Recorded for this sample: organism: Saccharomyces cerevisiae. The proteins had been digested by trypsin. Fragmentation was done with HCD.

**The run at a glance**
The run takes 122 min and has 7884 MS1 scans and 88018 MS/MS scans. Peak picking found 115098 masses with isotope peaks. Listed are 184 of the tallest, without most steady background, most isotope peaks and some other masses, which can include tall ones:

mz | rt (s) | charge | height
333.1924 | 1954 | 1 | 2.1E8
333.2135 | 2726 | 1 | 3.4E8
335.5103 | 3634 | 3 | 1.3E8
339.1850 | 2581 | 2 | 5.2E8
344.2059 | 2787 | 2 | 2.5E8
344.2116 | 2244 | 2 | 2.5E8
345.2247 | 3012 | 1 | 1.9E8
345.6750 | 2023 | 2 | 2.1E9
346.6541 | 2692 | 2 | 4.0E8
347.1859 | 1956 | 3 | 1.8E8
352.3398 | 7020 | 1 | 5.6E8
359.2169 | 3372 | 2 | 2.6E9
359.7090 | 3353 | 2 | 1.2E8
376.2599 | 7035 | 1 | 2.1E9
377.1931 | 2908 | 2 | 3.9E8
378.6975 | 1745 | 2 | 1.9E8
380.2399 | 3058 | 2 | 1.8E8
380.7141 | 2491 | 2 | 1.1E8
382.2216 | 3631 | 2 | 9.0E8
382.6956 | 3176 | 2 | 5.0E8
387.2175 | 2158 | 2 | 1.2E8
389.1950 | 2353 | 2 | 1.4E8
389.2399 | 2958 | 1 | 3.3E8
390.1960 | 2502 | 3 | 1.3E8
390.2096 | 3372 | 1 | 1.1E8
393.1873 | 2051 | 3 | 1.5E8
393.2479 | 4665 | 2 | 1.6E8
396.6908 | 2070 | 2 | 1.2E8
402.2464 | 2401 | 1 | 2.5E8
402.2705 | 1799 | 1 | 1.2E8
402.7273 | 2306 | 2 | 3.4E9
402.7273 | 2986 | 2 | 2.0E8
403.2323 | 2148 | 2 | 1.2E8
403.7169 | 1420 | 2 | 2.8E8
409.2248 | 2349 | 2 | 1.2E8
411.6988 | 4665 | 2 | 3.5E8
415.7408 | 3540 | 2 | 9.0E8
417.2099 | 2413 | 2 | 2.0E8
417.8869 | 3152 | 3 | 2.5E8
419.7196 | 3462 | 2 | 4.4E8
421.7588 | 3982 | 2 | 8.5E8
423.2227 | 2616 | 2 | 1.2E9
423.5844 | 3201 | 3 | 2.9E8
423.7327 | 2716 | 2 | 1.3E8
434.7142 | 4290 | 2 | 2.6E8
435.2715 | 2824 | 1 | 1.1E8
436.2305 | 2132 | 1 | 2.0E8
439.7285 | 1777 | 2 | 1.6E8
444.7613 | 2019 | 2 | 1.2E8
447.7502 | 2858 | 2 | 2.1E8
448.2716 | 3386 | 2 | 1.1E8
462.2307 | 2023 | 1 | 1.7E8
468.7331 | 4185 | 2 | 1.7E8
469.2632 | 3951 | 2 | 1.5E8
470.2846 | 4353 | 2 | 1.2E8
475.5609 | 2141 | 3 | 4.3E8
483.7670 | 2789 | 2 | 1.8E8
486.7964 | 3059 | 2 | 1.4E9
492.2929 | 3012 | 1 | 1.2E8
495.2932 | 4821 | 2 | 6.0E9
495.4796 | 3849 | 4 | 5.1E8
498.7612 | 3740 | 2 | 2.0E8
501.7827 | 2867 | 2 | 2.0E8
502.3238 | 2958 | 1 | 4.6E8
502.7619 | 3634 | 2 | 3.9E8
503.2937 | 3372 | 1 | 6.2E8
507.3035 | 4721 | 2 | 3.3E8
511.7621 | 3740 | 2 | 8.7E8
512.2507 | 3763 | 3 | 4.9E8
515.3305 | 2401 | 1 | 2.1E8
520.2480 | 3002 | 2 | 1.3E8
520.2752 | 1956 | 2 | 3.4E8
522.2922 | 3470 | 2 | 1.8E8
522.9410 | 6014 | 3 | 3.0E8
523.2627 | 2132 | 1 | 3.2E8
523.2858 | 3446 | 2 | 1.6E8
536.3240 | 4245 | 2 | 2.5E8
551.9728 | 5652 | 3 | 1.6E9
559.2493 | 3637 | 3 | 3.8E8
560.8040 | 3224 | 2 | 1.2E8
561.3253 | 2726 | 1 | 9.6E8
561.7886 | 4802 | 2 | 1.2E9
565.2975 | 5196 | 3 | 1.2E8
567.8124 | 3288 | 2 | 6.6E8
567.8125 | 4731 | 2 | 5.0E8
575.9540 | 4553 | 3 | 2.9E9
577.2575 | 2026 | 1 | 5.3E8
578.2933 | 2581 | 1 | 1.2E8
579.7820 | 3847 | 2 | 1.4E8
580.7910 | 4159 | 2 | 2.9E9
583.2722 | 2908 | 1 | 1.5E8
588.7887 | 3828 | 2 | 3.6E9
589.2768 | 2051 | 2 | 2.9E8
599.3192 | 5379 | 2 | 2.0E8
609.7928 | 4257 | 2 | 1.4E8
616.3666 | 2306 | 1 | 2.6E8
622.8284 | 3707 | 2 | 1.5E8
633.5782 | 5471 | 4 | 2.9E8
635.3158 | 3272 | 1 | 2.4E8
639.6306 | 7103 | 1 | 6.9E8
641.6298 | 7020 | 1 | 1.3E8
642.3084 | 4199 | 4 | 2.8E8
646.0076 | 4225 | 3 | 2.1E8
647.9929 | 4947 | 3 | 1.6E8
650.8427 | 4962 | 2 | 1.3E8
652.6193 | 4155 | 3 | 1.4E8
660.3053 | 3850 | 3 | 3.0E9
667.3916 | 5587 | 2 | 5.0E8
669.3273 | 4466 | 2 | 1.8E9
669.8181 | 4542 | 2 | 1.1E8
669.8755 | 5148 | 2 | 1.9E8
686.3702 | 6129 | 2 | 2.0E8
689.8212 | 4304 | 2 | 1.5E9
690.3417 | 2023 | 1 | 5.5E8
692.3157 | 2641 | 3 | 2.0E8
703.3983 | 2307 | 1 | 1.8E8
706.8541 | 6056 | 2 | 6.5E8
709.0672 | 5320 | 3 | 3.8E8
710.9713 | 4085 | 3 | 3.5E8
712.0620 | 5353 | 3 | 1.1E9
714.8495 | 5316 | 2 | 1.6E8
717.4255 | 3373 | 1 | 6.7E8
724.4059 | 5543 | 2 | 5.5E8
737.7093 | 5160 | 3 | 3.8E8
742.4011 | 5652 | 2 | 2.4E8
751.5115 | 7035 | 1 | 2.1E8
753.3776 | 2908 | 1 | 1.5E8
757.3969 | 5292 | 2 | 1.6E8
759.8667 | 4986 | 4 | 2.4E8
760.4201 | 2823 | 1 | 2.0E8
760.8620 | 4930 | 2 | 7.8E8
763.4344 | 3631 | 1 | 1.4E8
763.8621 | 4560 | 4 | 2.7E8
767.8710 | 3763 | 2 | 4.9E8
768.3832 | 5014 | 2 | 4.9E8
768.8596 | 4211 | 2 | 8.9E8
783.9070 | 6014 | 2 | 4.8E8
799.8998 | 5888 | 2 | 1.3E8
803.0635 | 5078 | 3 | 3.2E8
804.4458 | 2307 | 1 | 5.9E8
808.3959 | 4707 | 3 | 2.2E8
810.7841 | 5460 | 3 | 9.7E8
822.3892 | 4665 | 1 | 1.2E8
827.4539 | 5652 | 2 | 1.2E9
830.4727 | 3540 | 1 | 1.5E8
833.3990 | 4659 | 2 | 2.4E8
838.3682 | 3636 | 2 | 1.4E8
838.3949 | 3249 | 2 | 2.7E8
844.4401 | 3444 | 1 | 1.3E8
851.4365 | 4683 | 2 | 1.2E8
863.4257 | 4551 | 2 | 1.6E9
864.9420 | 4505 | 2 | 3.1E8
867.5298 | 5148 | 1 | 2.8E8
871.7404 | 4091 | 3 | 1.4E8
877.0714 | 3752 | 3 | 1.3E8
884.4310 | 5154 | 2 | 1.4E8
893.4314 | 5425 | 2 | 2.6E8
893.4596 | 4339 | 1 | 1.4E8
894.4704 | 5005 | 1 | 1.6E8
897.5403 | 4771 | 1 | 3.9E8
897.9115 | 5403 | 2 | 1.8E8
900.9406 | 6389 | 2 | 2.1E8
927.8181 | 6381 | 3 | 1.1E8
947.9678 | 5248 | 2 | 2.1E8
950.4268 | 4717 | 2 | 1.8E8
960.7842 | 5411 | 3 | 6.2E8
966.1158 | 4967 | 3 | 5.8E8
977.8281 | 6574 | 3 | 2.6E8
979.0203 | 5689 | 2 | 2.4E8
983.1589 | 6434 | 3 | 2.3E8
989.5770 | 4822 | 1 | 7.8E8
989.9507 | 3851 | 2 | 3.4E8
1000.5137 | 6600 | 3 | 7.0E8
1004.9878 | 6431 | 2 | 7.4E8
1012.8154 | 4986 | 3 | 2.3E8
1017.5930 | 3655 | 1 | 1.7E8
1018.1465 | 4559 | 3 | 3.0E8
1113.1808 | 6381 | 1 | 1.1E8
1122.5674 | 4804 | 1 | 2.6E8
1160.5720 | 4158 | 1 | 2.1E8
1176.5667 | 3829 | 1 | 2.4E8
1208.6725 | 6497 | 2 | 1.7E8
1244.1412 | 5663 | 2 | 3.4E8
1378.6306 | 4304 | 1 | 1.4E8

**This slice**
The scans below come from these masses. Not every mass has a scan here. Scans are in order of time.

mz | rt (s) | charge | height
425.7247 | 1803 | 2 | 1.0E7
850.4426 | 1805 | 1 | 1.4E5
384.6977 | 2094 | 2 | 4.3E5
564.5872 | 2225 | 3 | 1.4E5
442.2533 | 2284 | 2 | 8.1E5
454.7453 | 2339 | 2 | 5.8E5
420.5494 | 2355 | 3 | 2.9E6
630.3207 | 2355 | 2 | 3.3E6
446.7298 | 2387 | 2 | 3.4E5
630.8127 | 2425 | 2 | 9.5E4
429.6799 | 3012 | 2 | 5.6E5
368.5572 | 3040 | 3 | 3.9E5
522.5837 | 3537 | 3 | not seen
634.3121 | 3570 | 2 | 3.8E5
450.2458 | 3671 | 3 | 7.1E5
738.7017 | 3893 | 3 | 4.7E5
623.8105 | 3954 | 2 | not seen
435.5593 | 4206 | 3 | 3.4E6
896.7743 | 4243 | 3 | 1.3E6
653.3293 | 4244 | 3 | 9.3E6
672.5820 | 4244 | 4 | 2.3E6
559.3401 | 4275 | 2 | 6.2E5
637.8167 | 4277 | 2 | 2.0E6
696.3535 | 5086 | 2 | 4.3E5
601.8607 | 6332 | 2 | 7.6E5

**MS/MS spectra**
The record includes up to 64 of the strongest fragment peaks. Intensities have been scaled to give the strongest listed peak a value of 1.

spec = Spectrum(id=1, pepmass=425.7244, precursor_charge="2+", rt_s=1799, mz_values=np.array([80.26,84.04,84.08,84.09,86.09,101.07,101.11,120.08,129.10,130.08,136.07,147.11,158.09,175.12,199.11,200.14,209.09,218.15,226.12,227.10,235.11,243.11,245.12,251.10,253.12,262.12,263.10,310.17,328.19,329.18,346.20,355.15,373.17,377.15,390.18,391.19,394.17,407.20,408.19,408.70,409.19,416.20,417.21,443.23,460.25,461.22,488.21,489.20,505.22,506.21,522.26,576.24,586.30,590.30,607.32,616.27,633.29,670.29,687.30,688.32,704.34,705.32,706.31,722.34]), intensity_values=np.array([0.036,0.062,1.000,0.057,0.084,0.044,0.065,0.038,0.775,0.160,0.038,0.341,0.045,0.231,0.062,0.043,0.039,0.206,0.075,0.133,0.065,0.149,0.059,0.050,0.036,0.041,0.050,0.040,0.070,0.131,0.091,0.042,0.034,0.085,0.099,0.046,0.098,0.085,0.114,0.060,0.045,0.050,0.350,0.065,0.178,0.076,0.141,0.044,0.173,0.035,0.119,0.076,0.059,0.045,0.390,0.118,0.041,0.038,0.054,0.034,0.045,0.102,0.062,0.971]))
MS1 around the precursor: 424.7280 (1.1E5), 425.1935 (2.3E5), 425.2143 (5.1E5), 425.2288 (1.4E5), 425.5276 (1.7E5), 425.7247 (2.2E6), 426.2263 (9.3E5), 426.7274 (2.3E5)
Hits: {"KDFNQAK": 0.99}
Fragment assignments: 147.11 -> y1 | 218.15 -> y2 | 346.20 -> y3 | 460.25 -> y4 | 607.32 -> y5 | 722.34 -> y6 | 391.19 -> b3 | 253.12 -> b4++ | 633.29 -> b5 | 704.34 -> b6 | 129.10 -> y1-H2O | 130.08 -> y1-NH3 | 200.14 -> y2-H2O | 328.19 -> y3-H2O | 329.18 -> y3-NH3 | 443.23 -> y4-NH3 | 590.30 -> y5-NH3 | 705.32 -> y6-NH3 | 226.12 -> b2-H2O | 227.10 -> b2-NH3 | 488.21 -> b4-NH3 | 616.27 -> b5-NH3 | 687.30 -> b6-NH3 | 101.11 -> a1 | 417.21 -> parent-NH3++ | 235.11 -> internal-DF-CO | 243.11 -> internal-NQ | 262.12 -> internal-FN | 263.10 -> internal-DF | 84.04 -> imm(Q-NH3) | 84.08 -> imm(K-NH3) | 101.07 -> imm(Q) | 120.08 -> imm(F)

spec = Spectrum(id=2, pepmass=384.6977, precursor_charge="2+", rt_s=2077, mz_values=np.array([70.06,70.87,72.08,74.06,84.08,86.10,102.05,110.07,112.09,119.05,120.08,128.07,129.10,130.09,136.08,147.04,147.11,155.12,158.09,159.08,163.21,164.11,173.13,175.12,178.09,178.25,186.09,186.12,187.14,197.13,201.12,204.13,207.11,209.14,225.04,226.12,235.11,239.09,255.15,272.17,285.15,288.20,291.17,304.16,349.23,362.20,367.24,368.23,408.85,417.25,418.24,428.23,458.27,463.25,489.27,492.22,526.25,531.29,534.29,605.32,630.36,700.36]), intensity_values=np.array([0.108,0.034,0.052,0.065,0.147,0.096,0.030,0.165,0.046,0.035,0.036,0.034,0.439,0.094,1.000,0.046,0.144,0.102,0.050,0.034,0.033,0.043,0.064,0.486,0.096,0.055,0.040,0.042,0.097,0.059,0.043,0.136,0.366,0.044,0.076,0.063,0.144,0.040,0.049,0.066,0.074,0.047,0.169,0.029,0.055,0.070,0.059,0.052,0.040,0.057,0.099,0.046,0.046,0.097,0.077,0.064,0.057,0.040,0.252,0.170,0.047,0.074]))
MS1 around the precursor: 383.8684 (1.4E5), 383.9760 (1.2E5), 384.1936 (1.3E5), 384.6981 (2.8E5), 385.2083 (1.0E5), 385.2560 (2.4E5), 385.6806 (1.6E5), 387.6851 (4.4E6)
Hits: {"YAATASGK": 0.99}
Fragment assignments: 147.11 -> y1 | 204.13 -> y2 | 291.17 -> y3 | 362.20 -> y4 | 463.25 -> y5 | 534.29 -> y6 | 605.32 -> y7 | 235.11 -> b2 | 129.10 -> y1-H2O | 130.09 -> y1-NH3 | 186.12 -> y2-H2O | 207.11 -> a2 | 159.08 -> internal-AS | 74.06 -> imm(T) | 84.08 -> imm(K-NH3) | 136.08 -> imm(Y)

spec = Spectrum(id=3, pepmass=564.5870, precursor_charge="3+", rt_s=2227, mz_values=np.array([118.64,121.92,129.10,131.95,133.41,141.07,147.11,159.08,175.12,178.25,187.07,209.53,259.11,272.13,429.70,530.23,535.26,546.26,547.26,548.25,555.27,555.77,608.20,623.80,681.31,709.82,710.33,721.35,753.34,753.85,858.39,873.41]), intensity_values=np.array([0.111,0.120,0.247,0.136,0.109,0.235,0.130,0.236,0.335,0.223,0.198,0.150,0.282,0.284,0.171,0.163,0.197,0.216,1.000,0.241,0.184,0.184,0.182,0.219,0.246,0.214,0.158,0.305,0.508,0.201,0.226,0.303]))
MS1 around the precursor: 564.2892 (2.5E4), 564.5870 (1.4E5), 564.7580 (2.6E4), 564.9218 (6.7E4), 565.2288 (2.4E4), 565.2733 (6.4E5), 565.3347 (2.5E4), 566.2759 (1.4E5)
Hits: {"ADSGDTSSIHSSANNTK": 0.90}
Fragment assignments: 147.11 -> y1 | 721.35 -> y7 | 858.39 -> y8 | 429.70 -> y8++ | 623.80 -> y12++ | 681.31 -> y13++ | 709.82 -> y14++ | 753.34 -> y15++ | 187.07 -> b2 | 129.10 -> y1-H2O | 159.08 -> a2

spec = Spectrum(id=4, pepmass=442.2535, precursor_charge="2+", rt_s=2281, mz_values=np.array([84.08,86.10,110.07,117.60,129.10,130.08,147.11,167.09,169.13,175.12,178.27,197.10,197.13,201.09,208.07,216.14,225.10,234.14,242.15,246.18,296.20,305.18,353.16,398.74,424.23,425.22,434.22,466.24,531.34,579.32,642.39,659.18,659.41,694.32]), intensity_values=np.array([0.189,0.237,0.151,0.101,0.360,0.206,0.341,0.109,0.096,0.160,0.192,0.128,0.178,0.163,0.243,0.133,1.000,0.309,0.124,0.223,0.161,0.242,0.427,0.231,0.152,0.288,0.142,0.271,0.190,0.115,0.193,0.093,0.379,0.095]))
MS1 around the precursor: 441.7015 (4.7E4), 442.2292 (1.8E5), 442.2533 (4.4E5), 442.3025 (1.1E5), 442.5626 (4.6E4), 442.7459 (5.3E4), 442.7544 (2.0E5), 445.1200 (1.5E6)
Hits: {"SHQIIASK": 0.99}
Fragment assignments: 147.11 -> y1 | 234.14 -> y2 | 305.18 -> y3 | 531.34 -> y5 | 659.41 -> y6 | 398.74 -> y7++ | 225.10 -> b2 | 353.16 -> b3 | 466.24 -> b4 | 579.32 -> b5 | 129.10 -> y1-H2O | 130.08 -> y1-NH3 | 216.14 -> y2-H2O | 642.39 -> y6-NH3 | 242.15 -> internal-QI | 84.08 -> imm(K-NH3) | 86.10 -> imm(L/I) | 110.07 -> imm(H)

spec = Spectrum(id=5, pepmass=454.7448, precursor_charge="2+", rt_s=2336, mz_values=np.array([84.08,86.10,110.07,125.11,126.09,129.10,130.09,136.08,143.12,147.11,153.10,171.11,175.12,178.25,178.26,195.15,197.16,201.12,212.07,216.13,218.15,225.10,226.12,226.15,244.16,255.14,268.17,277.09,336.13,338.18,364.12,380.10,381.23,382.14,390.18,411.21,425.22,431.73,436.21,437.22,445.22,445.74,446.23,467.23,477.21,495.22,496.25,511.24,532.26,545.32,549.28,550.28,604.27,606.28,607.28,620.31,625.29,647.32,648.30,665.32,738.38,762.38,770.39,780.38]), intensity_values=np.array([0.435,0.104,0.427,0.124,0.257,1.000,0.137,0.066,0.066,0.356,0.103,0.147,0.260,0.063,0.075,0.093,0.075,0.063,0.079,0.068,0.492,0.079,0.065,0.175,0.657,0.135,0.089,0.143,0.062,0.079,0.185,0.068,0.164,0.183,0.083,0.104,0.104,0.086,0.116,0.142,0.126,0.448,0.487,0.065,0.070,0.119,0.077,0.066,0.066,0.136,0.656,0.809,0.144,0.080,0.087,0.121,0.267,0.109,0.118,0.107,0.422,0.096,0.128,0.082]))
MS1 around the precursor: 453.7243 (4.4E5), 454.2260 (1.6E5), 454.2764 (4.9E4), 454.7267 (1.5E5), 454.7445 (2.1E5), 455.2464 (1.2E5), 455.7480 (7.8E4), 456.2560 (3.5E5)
Hits: {"[Acetyl]-KLEDHPK": 0.85}
Fragment assignments: 147.11 -> y1 | 244.16 -> y2 | 381.23 -> y3 | 496.25 -> y4 | 625.29 -> y5 | 738.38 -> y6 | 171.11 -> b1 | 665.32 -> b5 | 762.38 -> b6 | 129.10 -> y1-H2O | 130.09 -> y1-NH3 | 226.15 -> y2-H2O | 607.28 -> y5-H2O | 511.24 -> b4-NH3 | 647.32 -> b5-H2O | 648.30 -> b5-NH3 | 143.12 -> a1 | 445.74 -> parent-H2O++ | 446.23 -> parent-NH3++ | 364.12 -> internal-EDH-H2O | 382.14 -> internal-EDH | 495.22 -> internal-LEDH | 84.08 -> imm(K-NH3) | 86.10 -> imm(L/I) | 110.07 -> imm(H)

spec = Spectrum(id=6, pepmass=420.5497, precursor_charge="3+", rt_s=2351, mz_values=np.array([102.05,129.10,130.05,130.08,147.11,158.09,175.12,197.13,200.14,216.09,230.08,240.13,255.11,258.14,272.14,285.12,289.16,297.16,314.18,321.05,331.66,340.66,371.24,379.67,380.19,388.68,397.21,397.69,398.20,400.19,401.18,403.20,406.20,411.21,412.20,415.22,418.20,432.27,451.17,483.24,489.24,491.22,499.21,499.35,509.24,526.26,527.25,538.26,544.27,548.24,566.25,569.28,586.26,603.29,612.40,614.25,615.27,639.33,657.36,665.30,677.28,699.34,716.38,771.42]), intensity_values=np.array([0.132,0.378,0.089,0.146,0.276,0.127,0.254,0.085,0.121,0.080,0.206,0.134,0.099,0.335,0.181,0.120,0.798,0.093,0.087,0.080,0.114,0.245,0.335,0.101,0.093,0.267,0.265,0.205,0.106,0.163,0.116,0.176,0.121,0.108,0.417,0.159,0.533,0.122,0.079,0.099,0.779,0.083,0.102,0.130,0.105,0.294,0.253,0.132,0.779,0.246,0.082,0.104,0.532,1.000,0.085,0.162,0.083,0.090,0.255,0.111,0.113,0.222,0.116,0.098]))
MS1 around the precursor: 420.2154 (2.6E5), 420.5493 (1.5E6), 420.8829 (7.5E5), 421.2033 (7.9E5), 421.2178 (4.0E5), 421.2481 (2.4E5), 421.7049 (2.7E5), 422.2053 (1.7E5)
Hits: {"KANTEINAENR": 0.99}
Fragment assignments: 175.12 -> y1 | 289.16 -> y2 | 418.20 -> y3 | 489.24 -> y4 | 603.29 -> y5 | 200.14 -> b2 | 314.18 -> b3 | 544.27 -> b5 | 657.36 -> b6 | 158.09 -> y1-NH3 | 272.14 -> y2-NH3 | 400.19 -> y3-H2O | 586.26 -> y5-NH3 | 699.34 -> y6-NH3 | 398.20 -> b4-NH3 | 526.26 -> b5-H2O | 527.25 -> b5-NH3 | 102.05 -> imm(E)

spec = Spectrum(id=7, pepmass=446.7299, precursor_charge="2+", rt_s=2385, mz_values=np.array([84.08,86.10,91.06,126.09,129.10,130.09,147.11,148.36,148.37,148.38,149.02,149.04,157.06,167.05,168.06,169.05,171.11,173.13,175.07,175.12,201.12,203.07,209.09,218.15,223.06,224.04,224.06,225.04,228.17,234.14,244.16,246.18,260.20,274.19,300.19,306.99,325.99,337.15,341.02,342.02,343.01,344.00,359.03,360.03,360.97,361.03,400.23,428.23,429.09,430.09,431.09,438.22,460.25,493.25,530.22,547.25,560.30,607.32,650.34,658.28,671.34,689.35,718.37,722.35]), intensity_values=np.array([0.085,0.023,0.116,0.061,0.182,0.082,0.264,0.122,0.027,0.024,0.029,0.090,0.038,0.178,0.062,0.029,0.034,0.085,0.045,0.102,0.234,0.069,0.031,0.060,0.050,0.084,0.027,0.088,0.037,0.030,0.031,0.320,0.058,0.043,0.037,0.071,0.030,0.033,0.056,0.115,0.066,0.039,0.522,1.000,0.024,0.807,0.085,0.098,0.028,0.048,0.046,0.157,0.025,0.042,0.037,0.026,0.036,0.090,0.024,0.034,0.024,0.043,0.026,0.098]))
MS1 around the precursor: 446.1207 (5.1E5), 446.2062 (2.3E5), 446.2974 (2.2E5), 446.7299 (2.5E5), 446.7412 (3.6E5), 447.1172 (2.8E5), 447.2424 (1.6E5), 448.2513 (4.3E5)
Relative to scan 1, this peptide measures about 42.01 Da heavier. Shared peaks include that scan's y1, y2, y4, y5 and y6.
Hits: {"[Acetyl]-KDFNQAK": 0.65, "K[Acetyl]DFNQAK": 0.25}
Fragment assignments, taking the likeliest candidate: 147.11 -> y1 | 218.15 -> y2 | 460.25 -> y4 | 607.32 -> y5 | 722.35 -> y6 | 171.11 -> b1 | 547.25 -> b4 | 129.10 -> y1-H2O | 130.09 -> y1-NH3 | 201.12 -> y2-NH3 | 530.22 -> b4-NH3 | 658.28 -> b5-NH3 | 438.22 -> parent-NH3++ | 84.08 -> imm(K-NH3)

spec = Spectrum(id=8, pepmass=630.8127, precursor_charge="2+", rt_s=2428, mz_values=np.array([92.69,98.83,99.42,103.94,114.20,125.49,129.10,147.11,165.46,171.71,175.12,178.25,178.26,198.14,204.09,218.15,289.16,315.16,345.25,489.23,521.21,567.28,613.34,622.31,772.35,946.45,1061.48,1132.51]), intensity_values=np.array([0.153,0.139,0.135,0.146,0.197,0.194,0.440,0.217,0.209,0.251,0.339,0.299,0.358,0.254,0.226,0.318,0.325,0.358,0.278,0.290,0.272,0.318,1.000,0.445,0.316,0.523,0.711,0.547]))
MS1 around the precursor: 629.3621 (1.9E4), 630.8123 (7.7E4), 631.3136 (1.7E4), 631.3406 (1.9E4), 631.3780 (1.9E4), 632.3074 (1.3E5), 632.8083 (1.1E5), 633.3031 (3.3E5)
Compared with scan 6, this peptide measures about 0.98 Da heavier. Recurring here: that scan's y1, y2 and y4. Shifted by that mass: scan 6's b3 to 315.16.
Hits: {"KAN[Deamidated]TEINAENR": 0.99}
Fragment assignments: 175.12 -> y1 | 289.16 -> y2 | 489.23 -> y4 | 946.45 -> y8 | 1061.48 -> y9 | 1132.51 -> y10 | 315.16 -> b3

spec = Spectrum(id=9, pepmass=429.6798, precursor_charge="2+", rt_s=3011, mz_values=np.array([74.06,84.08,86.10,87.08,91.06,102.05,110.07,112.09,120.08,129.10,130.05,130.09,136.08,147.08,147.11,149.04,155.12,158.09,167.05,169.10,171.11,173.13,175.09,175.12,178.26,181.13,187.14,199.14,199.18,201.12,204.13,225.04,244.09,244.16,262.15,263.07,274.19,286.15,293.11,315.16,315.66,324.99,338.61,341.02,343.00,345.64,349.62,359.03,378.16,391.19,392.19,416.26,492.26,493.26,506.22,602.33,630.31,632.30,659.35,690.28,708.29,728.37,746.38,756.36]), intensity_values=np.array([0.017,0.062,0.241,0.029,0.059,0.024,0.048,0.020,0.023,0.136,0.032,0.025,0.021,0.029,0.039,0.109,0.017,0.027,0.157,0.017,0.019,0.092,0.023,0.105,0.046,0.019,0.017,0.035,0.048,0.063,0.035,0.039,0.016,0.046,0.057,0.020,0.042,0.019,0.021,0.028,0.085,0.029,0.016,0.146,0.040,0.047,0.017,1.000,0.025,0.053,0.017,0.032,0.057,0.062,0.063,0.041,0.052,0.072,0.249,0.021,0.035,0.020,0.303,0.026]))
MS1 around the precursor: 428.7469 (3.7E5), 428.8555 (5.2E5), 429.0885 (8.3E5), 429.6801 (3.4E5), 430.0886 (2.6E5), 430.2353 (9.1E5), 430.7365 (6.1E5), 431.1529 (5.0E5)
Hits: unknown

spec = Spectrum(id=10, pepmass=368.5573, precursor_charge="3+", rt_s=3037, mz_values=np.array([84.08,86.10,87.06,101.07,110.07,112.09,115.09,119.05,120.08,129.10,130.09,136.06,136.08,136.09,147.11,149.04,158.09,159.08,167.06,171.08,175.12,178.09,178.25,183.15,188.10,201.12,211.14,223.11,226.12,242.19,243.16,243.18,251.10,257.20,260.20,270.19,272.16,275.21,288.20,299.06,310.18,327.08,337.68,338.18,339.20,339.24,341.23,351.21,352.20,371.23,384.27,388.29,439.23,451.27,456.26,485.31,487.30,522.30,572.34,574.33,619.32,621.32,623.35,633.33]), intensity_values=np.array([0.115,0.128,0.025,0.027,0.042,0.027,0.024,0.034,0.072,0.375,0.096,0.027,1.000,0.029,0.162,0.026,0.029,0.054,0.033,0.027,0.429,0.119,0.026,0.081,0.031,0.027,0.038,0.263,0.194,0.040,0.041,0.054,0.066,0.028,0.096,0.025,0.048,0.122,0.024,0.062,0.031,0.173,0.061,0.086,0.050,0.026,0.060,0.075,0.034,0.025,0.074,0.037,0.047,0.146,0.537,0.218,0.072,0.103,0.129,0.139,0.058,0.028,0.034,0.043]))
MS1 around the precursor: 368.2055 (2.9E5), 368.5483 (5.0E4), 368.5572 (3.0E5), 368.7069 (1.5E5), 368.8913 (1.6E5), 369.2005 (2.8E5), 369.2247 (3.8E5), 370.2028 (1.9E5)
Hits: {"RLADYPIKK": 0.99}
Fragment assignments: 147.11 -> y1 | 275.21 -> y2 | 388.29 -> y3 | 243.18 -> y4++ | 270.19 -> b2 | 341.23 -> b3 | 456.26 -> b4 | 619.32 -> b5 | 129.10 -> y1-H2O | 130.09 -> y1-NH3 | 257.20 -> y2-H2O | 439.23 -> b4-NH3 | 339.24 -> internal-PIK | 84.08 -> imm(K-NH3) | 86.10 -> imm(L/I) | 112.09 -> imm(R-NH3) | 136.08 -> imm(Y)

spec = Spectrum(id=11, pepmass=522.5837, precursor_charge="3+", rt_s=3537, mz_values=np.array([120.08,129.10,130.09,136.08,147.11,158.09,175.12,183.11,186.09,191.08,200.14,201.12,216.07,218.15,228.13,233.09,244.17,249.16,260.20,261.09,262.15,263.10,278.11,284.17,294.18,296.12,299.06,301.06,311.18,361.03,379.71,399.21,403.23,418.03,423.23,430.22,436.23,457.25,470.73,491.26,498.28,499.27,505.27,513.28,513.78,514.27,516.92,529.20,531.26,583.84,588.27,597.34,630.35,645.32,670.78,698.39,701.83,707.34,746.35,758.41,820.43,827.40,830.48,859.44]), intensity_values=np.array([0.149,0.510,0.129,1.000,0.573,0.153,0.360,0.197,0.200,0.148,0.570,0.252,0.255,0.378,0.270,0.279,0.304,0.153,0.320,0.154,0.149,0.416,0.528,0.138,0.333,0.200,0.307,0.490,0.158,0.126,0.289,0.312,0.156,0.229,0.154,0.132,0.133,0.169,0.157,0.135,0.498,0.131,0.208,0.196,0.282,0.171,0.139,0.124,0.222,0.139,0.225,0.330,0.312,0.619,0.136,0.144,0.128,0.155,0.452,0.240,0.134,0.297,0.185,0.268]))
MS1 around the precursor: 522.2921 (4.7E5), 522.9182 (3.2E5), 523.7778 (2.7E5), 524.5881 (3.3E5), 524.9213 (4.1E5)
Hits: {"YNINSM[Oxidation]ETVVHSR": 0.99}
Fragment assignments: 175.12 -> y1 | 262.15 -> y2 | 399.21 -> y3 | 498.28 -> y4 | 597.34 -> y5 | 698.39 -> y6 | 531.26 -> y9++ | 588.27 -> y10++ | 430.22 -> y11+++ | 701.83 -> y12++ | 278.11 -> b2 | 158.09 -> y1-NH3 | 261.09 -> b2-NH3 | 136.08 -> imm(Y)

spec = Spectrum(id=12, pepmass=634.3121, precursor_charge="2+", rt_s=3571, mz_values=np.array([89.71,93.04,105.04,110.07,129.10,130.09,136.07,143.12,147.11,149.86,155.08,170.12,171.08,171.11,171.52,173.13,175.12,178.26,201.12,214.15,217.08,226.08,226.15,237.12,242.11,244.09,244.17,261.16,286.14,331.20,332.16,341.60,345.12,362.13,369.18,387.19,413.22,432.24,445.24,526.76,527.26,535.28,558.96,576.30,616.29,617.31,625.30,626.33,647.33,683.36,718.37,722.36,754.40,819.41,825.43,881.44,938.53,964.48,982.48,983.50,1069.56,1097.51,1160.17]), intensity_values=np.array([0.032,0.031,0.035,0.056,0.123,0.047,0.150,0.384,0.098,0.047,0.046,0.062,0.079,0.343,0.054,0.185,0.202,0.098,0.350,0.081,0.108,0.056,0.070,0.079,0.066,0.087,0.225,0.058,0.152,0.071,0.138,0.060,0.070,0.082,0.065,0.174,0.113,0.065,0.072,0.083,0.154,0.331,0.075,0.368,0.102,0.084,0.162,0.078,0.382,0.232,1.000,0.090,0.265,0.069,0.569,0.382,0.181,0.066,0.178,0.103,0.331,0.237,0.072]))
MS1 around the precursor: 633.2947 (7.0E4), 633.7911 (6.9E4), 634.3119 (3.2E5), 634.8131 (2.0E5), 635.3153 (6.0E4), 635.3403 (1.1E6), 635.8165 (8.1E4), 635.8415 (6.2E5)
Hits: {"GLDTYAAGSTSPK": 0.99}
Fragment assignments: 147.11 -> y1 | 244.17 -> y2 | 331.20 -> y3 | 432.24 -> y4 | 576.30 -> y6 | 647.33 -> y7 | 718.37 -> y8 | 881.44 -> y9 | 982.48 -> y10 | 1097.51 -> y11 | 171.11 -> b2 | 286.14 -> b3 | 387.19 -> b4 | 129.10 -> y1-H2O | 130.09 -> y1-NH3 | 226.15 -> y2-H2O | 964.48 -> y10-H2O | 369.18 -> b4-H2O | 143.12 -> a2 | 625.30 -> parent-H2O++ | 217.08 -> internal-DT | 136.07 -> imm(Y)

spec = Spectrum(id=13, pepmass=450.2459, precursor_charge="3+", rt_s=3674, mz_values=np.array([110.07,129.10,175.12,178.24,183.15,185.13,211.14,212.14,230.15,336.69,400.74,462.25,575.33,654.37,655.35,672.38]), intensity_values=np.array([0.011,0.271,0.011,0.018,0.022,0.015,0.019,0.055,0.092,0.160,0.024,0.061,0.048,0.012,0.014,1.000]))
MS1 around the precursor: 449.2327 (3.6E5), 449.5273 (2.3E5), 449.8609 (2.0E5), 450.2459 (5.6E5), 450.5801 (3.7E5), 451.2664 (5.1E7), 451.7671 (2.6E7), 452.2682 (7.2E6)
Hits: no peptide assigned

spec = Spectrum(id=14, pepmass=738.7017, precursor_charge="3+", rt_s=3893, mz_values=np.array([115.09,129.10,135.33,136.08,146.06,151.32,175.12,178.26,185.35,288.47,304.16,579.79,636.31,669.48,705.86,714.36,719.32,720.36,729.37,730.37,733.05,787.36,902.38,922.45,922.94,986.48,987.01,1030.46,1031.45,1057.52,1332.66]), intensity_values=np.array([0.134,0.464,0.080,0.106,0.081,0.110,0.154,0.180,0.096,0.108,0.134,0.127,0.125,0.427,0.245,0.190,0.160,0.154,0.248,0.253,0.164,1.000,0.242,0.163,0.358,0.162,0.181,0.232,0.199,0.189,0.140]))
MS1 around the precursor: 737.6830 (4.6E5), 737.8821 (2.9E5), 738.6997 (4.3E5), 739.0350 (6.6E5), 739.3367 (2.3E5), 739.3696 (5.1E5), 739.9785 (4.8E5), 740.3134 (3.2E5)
Hits: {"[Acetyl]-SLKEEQVSIKQDPEQEER": 0.99}
Fragment assignments: 175.12 -> y1 | 304.16 -> y2 | 787.36 -> y6 | 902.38 -> y7 | 1030.46 -> y8 | 636.31 -> y10++ | 729.37 -> y12++ | 922.45 -> y15++ | 986.48 -> y16++ | 714.36 -> b12++ | 720.36 -> y12-H2O++ | 705.86 -> b12-NH3++

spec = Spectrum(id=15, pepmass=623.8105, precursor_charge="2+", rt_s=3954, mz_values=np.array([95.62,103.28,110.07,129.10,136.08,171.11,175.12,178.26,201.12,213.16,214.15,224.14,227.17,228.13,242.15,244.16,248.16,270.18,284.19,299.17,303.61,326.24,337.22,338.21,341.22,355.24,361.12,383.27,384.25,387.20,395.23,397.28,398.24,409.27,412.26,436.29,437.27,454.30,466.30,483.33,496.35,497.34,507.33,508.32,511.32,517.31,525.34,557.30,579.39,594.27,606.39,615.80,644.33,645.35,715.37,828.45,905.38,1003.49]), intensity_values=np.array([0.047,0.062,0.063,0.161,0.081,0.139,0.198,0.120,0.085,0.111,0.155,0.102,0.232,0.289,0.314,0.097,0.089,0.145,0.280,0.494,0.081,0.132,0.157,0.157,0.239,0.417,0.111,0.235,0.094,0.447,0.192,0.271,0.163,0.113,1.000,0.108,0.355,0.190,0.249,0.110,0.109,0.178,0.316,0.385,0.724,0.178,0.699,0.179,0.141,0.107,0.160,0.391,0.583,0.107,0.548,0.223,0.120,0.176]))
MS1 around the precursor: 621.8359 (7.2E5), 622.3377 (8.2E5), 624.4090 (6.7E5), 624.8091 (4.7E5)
Hits: {"AVAGLETGEGEGR selected as M+1": 0.30}
Fragment assignments: 175.12 -> y1 | 171.11 -> b2 | 242.15 -> b3 | 299.17 -> b4 | 412.26 -> b5 | 224.14 -> b3-H2O | 214.15 -> a3

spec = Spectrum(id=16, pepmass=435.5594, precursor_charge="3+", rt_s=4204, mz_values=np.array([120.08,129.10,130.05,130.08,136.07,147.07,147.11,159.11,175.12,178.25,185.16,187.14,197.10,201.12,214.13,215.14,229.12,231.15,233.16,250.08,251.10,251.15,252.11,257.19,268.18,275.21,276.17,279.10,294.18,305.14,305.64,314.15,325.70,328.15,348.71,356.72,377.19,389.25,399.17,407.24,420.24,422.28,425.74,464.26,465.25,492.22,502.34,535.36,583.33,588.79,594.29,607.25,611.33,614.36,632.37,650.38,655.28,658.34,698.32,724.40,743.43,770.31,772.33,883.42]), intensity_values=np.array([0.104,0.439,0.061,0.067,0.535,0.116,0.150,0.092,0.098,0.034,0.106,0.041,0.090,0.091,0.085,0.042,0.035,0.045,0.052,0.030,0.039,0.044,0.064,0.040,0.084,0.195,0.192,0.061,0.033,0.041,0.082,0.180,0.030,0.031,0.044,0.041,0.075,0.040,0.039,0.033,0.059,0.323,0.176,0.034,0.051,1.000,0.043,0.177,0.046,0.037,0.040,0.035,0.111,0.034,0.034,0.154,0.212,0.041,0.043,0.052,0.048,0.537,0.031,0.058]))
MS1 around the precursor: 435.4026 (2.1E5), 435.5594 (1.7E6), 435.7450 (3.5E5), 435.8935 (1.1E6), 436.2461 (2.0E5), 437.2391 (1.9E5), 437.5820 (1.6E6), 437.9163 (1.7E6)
Hits: {"GRYDYDLFKK": 0.99}
Fragment assignments: 147.11 -> y1 | 275.21 -> y2 | 422.28 -> y3 | 535.36 -> y4 | 268.18 -> y4++ | 650.38 -> y5 | 325.70 -> y5++ | 407.24 -> y6++ | 214.13 -> b2 | 377.19 -> b3 | 492.22 -> b4 | 655.28 -> b5 | 328.15 -> b5++ | 770.31 -> b6 | 129.10 -> y1-H2O | 130.08 -> y1-NH3 | 632.37 -> y5-H2O | 197.10 -> b2-NH3 | 201.12 -> internal-DL-CO | 229.12 -> internal-DL | 251.10 -> internal-YD-CO | 276.17 -> internal-FK | 279.10 -> internal-YD | 120.08 -> imm(F) | 136.07 -> imm(Y)

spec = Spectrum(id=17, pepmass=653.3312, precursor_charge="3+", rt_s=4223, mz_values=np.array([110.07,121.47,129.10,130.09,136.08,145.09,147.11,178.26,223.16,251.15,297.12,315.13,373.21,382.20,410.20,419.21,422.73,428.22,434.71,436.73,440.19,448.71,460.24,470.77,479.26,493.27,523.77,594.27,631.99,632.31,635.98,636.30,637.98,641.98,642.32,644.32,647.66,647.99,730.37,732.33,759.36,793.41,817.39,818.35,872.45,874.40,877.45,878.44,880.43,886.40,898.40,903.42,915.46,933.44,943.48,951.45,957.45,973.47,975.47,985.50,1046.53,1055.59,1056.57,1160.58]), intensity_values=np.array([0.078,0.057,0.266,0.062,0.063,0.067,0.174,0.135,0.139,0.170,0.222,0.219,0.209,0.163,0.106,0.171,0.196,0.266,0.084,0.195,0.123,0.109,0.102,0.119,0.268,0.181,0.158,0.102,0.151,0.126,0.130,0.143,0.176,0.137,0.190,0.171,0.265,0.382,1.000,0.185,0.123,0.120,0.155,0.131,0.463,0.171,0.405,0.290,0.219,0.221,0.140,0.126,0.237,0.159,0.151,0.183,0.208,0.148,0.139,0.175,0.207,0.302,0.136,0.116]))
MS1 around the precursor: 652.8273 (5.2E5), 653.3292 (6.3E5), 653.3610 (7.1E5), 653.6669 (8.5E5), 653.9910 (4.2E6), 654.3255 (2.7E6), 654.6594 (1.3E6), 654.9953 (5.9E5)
Hits: {"KKEEEIDIDVDDPAVSR": 0.65}
Fragment assignments: 759.36 -> y7 | 973.47 -> y9 | 915.46 -> y16++ | 129.10 -> b2++ | 644.32 -> b5 | 872.45 -> b7 | 436.73 -> b7++ | 985.50 -> b8 | 493.27 -> b8++ | 428.22 -> b7-NH3++ | 647.66 -> parent-NH3+++ | 647.99 -> parent-NH3+++ iso1

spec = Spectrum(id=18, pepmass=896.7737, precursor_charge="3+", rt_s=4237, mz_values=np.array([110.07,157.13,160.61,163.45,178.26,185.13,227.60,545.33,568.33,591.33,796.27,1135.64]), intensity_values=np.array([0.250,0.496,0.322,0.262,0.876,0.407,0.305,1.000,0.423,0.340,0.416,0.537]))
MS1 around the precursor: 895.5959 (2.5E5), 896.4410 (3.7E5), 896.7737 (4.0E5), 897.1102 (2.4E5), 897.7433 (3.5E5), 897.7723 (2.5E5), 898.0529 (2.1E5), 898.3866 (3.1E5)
Hits: {"ALIEDNSEHDQYHPSGHVIPSLTK selected as M+1": 0.60}
Fragment assignments: 545.33 -> y5 | 1135.64 -> y11 | 568.33 -> y11++ | 185.13 -> b2 | 157.13 -> a2 | 591.33 -> internal-PSGHVI | 110.07 -> imm(H)

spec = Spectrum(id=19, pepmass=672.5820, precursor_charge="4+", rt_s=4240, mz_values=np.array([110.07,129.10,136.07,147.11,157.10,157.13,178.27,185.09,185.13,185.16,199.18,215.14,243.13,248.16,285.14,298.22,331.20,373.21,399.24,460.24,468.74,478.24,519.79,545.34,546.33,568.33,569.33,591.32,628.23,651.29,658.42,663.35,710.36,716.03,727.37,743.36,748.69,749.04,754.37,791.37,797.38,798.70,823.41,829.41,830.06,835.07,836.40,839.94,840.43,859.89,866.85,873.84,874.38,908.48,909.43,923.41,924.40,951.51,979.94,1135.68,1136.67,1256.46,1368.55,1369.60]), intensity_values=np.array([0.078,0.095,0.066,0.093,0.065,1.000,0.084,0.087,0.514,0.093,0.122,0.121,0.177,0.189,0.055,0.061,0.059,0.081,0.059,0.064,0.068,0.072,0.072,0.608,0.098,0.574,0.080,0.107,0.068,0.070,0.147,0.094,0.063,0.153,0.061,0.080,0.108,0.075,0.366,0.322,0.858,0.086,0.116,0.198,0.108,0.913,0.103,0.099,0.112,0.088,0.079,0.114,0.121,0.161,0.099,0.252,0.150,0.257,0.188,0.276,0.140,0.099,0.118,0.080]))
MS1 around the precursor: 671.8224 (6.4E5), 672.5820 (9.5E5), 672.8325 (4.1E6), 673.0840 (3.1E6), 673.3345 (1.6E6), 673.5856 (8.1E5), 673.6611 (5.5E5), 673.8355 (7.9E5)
Hits: {"ALIEDNSEHDQYHPSGHVIPSLTK": 0.90}
Fragment assignments: 147.11 -> y1 | 248.16 -> y2 | 545.34 -> y5 | 658.42 -> y6 | 568.33 -> y11++ | 839.94 -> y15++ | 908.48 -> y16++ | 716.03 -> y19+++ | 754.37 -> y20+++ | 797.38 -> y21+++ | 835.07 -> y22+++ | 185.13 -> b2 | 298.22 -> b3 | 743.36 -> b7 | 859.89 -> b15-H2O++ | 157.13 -> a2 | 185.09 -> internal-PS | 243.13 -> internal-IE | 478.24 -> internal-PSGHV | 110.07 -> imm(H) | 136.07 -> imm(Y)

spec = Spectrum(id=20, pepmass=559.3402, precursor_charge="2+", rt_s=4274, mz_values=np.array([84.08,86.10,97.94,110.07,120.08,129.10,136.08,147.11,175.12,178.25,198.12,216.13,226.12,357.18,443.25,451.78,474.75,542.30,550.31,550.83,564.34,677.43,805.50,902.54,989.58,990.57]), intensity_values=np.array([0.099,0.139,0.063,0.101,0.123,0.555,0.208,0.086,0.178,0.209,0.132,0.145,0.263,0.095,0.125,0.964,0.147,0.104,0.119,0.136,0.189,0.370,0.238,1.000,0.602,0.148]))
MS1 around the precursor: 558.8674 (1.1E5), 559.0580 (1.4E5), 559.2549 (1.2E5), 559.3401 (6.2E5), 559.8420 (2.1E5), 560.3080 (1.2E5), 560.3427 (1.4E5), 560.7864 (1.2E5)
Hits: {"KSPQLLIYR": 0.99}
Fragment assignments: 175.12 -> y1 | 564.34 -> y4 | 677.43 -> y5 | 805.50 -> y6 | 902.54 -> y7 | 451.78 -> y7++ | 989.58 -> y8 | 216.13 -> b2 | 198.12 -> b2-H2O | 550.83 -> parent-NH3++ | 226.12 -> internal-PQ | 84.08 -> imm(K-NH3) | 86.10 -> imm(L/I) | 136.08 -> imm(Y)

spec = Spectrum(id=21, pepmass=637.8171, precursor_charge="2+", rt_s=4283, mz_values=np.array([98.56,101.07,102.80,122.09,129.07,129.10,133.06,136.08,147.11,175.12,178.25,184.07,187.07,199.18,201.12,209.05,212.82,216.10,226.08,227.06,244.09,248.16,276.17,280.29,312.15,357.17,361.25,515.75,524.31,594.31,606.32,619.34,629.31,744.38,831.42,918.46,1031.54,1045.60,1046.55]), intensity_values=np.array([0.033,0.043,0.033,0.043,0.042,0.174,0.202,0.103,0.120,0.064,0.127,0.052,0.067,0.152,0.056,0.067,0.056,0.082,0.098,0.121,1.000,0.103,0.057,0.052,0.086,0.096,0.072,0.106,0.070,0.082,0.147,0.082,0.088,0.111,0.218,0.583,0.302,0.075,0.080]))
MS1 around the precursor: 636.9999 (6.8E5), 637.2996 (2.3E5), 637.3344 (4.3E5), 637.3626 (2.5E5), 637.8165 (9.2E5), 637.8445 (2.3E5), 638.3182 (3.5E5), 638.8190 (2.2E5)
Hits: {"DQISSGYYITK": 0.99}
Fragment assignments: 147.11 -> y1 | 248.16 -> y2 | 361.25 -> y3 | 524.31 -> y4 | 744.38 -> y6 | 831.42 -> y7 | 918.46 -> y8 | 1031.54 -> y9 | 244.09 -> b2 | 357.17 -> b3 | 129.10 -> y1-H2O | 226.08 -> b2-H2O | 227.06 -> b2-NH3 | 216.10 -> a2 | 629.31 -> parent-NH3++ | 201.12 -> internal-IS | 101.07 -> imm(Q) | 136.08 -> imm(Y)

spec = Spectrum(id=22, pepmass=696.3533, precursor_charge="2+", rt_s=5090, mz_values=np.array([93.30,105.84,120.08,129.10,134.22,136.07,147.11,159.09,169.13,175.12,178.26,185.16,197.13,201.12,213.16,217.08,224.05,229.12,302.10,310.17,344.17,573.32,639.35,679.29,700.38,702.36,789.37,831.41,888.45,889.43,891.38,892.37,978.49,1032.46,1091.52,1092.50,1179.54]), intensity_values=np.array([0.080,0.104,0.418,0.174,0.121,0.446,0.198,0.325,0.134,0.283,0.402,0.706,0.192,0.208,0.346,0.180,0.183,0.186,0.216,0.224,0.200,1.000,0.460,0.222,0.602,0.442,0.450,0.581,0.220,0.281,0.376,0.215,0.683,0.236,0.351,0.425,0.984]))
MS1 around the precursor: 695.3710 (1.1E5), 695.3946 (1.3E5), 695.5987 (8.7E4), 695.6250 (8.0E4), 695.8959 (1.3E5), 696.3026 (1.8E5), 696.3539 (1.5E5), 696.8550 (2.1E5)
Hits: {"VLSNFEEPGLMR": 0.99}
Fragment assignments: 175.12 -> y1 | 573.32 -> y5 | 702.36 -> y6 | 831.41 -> y7 | 978.49 -> y8 | 1092.50 -> y9 | 1179.54 -> y10 | 213.16 -> b2 | 185.16 -> a2 | 201.12 -> internal-LS | 120.08 -> imm(F)

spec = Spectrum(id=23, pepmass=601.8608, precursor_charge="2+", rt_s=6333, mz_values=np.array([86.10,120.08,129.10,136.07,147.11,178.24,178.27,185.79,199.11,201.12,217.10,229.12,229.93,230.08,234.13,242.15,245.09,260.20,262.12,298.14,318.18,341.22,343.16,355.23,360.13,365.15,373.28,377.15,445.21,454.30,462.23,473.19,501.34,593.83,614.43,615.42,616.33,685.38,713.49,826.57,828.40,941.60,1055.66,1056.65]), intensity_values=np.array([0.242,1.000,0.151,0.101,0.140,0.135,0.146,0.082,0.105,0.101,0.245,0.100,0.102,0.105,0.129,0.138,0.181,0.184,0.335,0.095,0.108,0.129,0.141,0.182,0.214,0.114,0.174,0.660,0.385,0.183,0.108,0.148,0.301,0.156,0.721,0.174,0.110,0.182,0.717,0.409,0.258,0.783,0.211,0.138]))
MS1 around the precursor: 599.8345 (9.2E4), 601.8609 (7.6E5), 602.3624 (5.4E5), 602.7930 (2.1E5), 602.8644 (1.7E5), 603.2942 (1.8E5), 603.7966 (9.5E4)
Hits: {"FNDLVIQLLK": 0.99}
Fragment assignments: 147.11 -> y1 | 260.20 -> y2 | 373.28 -> y3 | 501.34 -> y4 | 614.43 -> y5 | 713.49 -> y6 | 826.57 -> y7 | 941.60 -> y8 | 1055.66 -> y9 | 262.12 -> b2 | 377.15 -> b3 | 129.10 -> y1-H2O | 245.09 -> b2-NH3 | 234.13 -> a2 | 201.12 -> internal-DL-CO | 229.12 -> internal-DL | 230.08 -> internal-ND | 242.15 -> internal-IQ | 343.16 -> internal-NDL | 454.30 -> internal-LVIQ | 86.10 -> imm(L/I) | 120.08 -> imm(F)

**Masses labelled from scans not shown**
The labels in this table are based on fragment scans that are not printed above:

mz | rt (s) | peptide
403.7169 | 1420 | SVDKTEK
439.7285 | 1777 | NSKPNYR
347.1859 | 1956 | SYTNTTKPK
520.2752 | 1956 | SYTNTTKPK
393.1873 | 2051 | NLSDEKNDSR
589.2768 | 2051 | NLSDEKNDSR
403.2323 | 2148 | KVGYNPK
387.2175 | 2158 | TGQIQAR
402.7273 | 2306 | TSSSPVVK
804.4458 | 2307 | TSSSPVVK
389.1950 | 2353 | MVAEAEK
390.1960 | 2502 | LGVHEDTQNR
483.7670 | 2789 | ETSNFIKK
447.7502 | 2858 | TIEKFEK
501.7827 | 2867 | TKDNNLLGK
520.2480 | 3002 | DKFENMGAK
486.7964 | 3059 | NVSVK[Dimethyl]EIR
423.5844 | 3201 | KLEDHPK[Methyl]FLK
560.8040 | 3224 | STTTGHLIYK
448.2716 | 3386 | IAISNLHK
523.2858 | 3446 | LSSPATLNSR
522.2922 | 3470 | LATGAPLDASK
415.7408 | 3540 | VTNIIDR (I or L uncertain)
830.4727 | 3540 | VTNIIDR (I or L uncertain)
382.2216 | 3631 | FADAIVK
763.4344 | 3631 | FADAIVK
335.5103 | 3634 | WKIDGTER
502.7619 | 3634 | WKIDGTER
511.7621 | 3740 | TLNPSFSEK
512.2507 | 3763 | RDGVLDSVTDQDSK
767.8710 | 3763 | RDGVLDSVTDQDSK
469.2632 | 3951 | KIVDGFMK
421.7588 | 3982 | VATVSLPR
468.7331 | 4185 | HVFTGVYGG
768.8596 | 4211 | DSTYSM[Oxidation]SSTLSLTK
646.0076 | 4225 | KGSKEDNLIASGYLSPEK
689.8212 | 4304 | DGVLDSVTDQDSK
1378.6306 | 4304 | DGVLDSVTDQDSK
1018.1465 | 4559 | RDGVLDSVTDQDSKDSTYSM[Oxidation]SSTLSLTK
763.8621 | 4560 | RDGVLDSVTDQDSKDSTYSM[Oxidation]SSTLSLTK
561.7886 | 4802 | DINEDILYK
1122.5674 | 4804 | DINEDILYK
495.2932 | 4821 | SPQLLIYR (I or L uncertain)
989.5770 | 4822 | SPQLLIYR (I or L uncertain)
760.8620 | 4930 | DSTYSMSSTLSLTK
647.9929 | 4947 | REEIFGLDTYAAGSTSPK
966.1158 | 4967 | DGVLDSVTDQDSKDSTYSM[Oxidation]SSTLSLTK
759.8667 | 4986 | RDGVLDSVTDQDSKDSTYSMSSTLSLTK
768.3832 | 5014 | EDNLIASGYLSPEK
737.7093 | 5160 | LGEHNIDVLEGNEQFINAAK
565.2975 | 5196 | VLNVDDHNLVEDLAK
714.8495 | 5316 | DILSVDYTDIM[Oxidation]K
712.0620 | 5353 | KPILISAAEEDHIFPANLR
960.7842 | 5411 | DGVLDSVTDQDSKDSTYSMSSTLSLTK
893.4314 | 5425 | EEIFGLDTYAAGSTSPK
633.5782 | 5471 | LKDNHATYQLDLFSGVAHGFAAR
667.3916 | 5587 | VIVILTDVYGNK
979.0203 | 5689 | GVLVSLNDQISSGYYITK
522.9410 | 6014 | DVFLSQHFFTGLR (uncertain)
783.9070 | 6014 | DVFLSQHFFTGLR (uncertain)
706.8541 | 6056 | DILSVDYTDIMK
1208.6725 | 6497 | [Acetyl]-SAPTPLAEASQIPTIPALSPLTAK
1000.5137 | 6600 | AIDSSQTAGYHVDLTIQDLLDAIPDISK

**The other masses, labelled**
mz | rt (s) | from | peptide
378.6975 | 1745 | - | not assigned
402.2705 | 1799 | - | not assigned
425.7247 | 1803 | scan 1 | KDFNQAK
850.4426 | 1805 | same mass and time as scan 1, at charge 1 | KDFNQAK
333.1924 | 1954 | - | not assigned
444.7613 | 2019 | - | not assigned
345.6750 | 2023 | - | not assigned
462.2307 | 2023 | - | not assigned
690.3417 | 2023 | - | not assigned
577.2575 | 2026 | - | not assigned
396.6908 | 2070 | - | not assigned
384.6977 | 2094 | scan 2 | YAATASGK
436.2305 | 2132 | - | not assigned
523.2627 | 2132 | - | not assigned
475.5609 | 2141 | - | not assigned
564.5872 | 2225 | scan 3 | ADSGDTSSIHSSANNTK
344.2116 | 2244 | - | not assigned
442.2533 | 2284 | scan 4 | SHQIIASK
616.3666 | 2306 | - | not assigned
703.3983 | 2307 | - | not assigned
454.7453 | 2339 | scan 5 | [Acetyl]-KLEDHPK
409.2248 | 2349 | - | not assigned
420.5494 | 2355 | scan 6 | KANTEINAENR
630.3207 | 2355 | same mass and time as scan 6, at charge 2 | KANTEINAENR
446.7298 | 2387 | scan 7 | [Acetyl]-KDFNQAK (site uncertain)
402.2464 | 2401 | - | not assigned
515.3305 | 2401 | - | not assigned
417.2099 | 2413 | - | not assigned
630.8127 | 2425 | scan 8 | KAN[Deamidated]TEINAENR
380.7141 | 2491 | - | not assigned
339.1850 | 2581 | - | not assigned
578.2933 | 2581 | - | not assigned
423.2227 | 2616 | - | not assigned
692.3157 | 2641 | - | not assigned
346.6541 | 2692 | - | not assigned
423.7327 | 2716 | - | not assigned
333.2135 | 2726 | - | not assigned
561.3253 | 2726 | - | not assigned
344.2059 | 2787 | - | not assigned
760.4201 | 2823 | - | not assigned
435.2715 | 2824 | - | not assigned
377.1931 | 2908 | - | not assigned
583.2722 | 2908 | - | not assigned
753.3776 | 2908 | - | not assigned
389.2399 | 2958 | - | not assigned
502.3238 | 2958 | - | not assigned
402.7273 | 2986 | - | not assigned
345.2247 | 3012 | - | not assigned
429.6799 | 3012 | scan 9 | not assigned
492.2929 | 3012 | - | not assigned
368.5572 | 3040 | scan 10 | RLADYPIKK
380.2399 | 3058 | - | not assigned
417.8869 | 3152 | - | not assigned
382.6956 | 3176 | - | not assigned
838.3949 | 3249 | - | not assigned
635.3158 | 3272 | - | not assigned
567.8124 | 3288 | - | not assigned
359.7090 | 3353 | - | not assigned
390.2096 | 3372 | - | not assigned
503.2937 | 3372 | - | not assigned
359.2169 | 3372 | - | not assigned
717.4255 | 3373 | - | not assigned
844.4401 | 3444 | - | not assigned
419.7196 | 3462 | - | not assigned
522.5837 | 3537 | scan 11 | YNINSM[Oxidation]ETVVHSR
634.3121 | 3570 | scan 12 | GLDTYAAGSTSPK
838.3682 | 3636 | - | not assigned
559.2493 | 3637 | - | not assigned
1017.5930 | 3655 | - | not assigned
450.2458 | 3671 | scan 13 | not assigned
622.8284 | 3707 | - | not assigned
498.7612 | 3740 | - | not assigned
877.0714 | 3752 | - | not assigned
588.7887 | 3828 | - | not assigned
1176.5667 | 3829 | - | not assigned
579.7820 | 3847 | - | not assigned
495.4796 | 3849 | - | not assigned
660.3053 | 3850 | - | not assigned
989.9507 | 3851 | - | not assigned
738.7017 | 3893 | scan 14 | [Acetyl]-SLKEEQVSIKQDPEQEER
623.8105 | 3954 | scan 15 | AVAGLETGEGEGR selected as M+1 (only a guess)
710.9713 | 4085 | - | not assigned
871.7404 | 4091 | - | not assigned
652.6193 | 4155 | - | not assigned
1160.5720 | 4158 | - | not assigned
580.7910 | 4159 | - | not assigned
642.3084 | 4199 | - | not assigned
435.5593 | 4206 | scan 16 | GRYDYDLFKK
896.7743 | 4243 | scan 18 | ALIEDNSEHDQYHPSGHVIPSLTK selected as M+1 (uncertain)
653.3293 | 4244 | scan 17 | KKEEEIDIDVDDPAVSR (uncertain)
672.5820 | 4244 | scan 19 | ALIEDNSEHDQYHPSGHVIPSLTK
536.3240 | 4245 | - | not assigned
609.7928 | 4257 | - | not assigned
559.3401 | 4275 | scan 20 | KSPQLLIYR
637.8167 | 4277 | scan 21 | DQISSGYYITK
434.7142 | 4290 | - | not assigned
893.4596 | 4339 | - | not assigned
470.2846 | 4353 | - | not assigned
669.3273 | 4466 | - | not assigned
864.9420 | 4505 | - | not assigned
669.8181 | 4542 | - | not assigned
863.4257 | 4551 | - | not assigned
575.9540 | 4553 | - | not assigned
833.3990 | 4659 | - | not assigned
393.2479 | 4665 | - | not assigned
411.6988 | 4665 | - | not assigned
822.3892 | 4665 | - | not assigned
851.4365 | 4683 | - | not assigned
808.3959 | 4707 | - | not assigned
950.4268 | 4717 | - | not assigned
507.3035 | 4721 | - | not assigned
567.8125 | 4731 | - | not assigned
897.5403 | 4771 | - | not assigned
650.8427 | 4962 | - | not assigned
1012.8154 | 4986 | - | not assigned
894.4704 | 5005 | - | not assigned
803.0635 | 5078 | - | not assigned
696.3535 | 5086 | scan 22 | VLSNFEEPGLMR
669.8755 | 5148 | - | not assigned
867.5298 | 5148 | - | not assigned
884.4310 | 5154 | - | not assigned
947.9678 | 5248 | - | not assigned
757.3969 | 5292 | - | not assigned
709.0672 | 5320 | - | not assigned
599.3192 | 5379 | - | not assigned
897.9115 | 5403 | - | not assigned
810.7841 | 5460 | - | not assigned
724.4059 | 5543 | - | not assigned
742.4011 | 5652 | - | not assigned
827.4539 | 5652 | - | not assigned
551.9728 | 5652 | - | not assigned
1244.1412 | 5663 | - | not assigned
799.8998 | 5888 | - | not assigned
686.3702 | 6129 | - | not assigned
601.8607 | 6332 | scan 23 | FNDLVIQLLK
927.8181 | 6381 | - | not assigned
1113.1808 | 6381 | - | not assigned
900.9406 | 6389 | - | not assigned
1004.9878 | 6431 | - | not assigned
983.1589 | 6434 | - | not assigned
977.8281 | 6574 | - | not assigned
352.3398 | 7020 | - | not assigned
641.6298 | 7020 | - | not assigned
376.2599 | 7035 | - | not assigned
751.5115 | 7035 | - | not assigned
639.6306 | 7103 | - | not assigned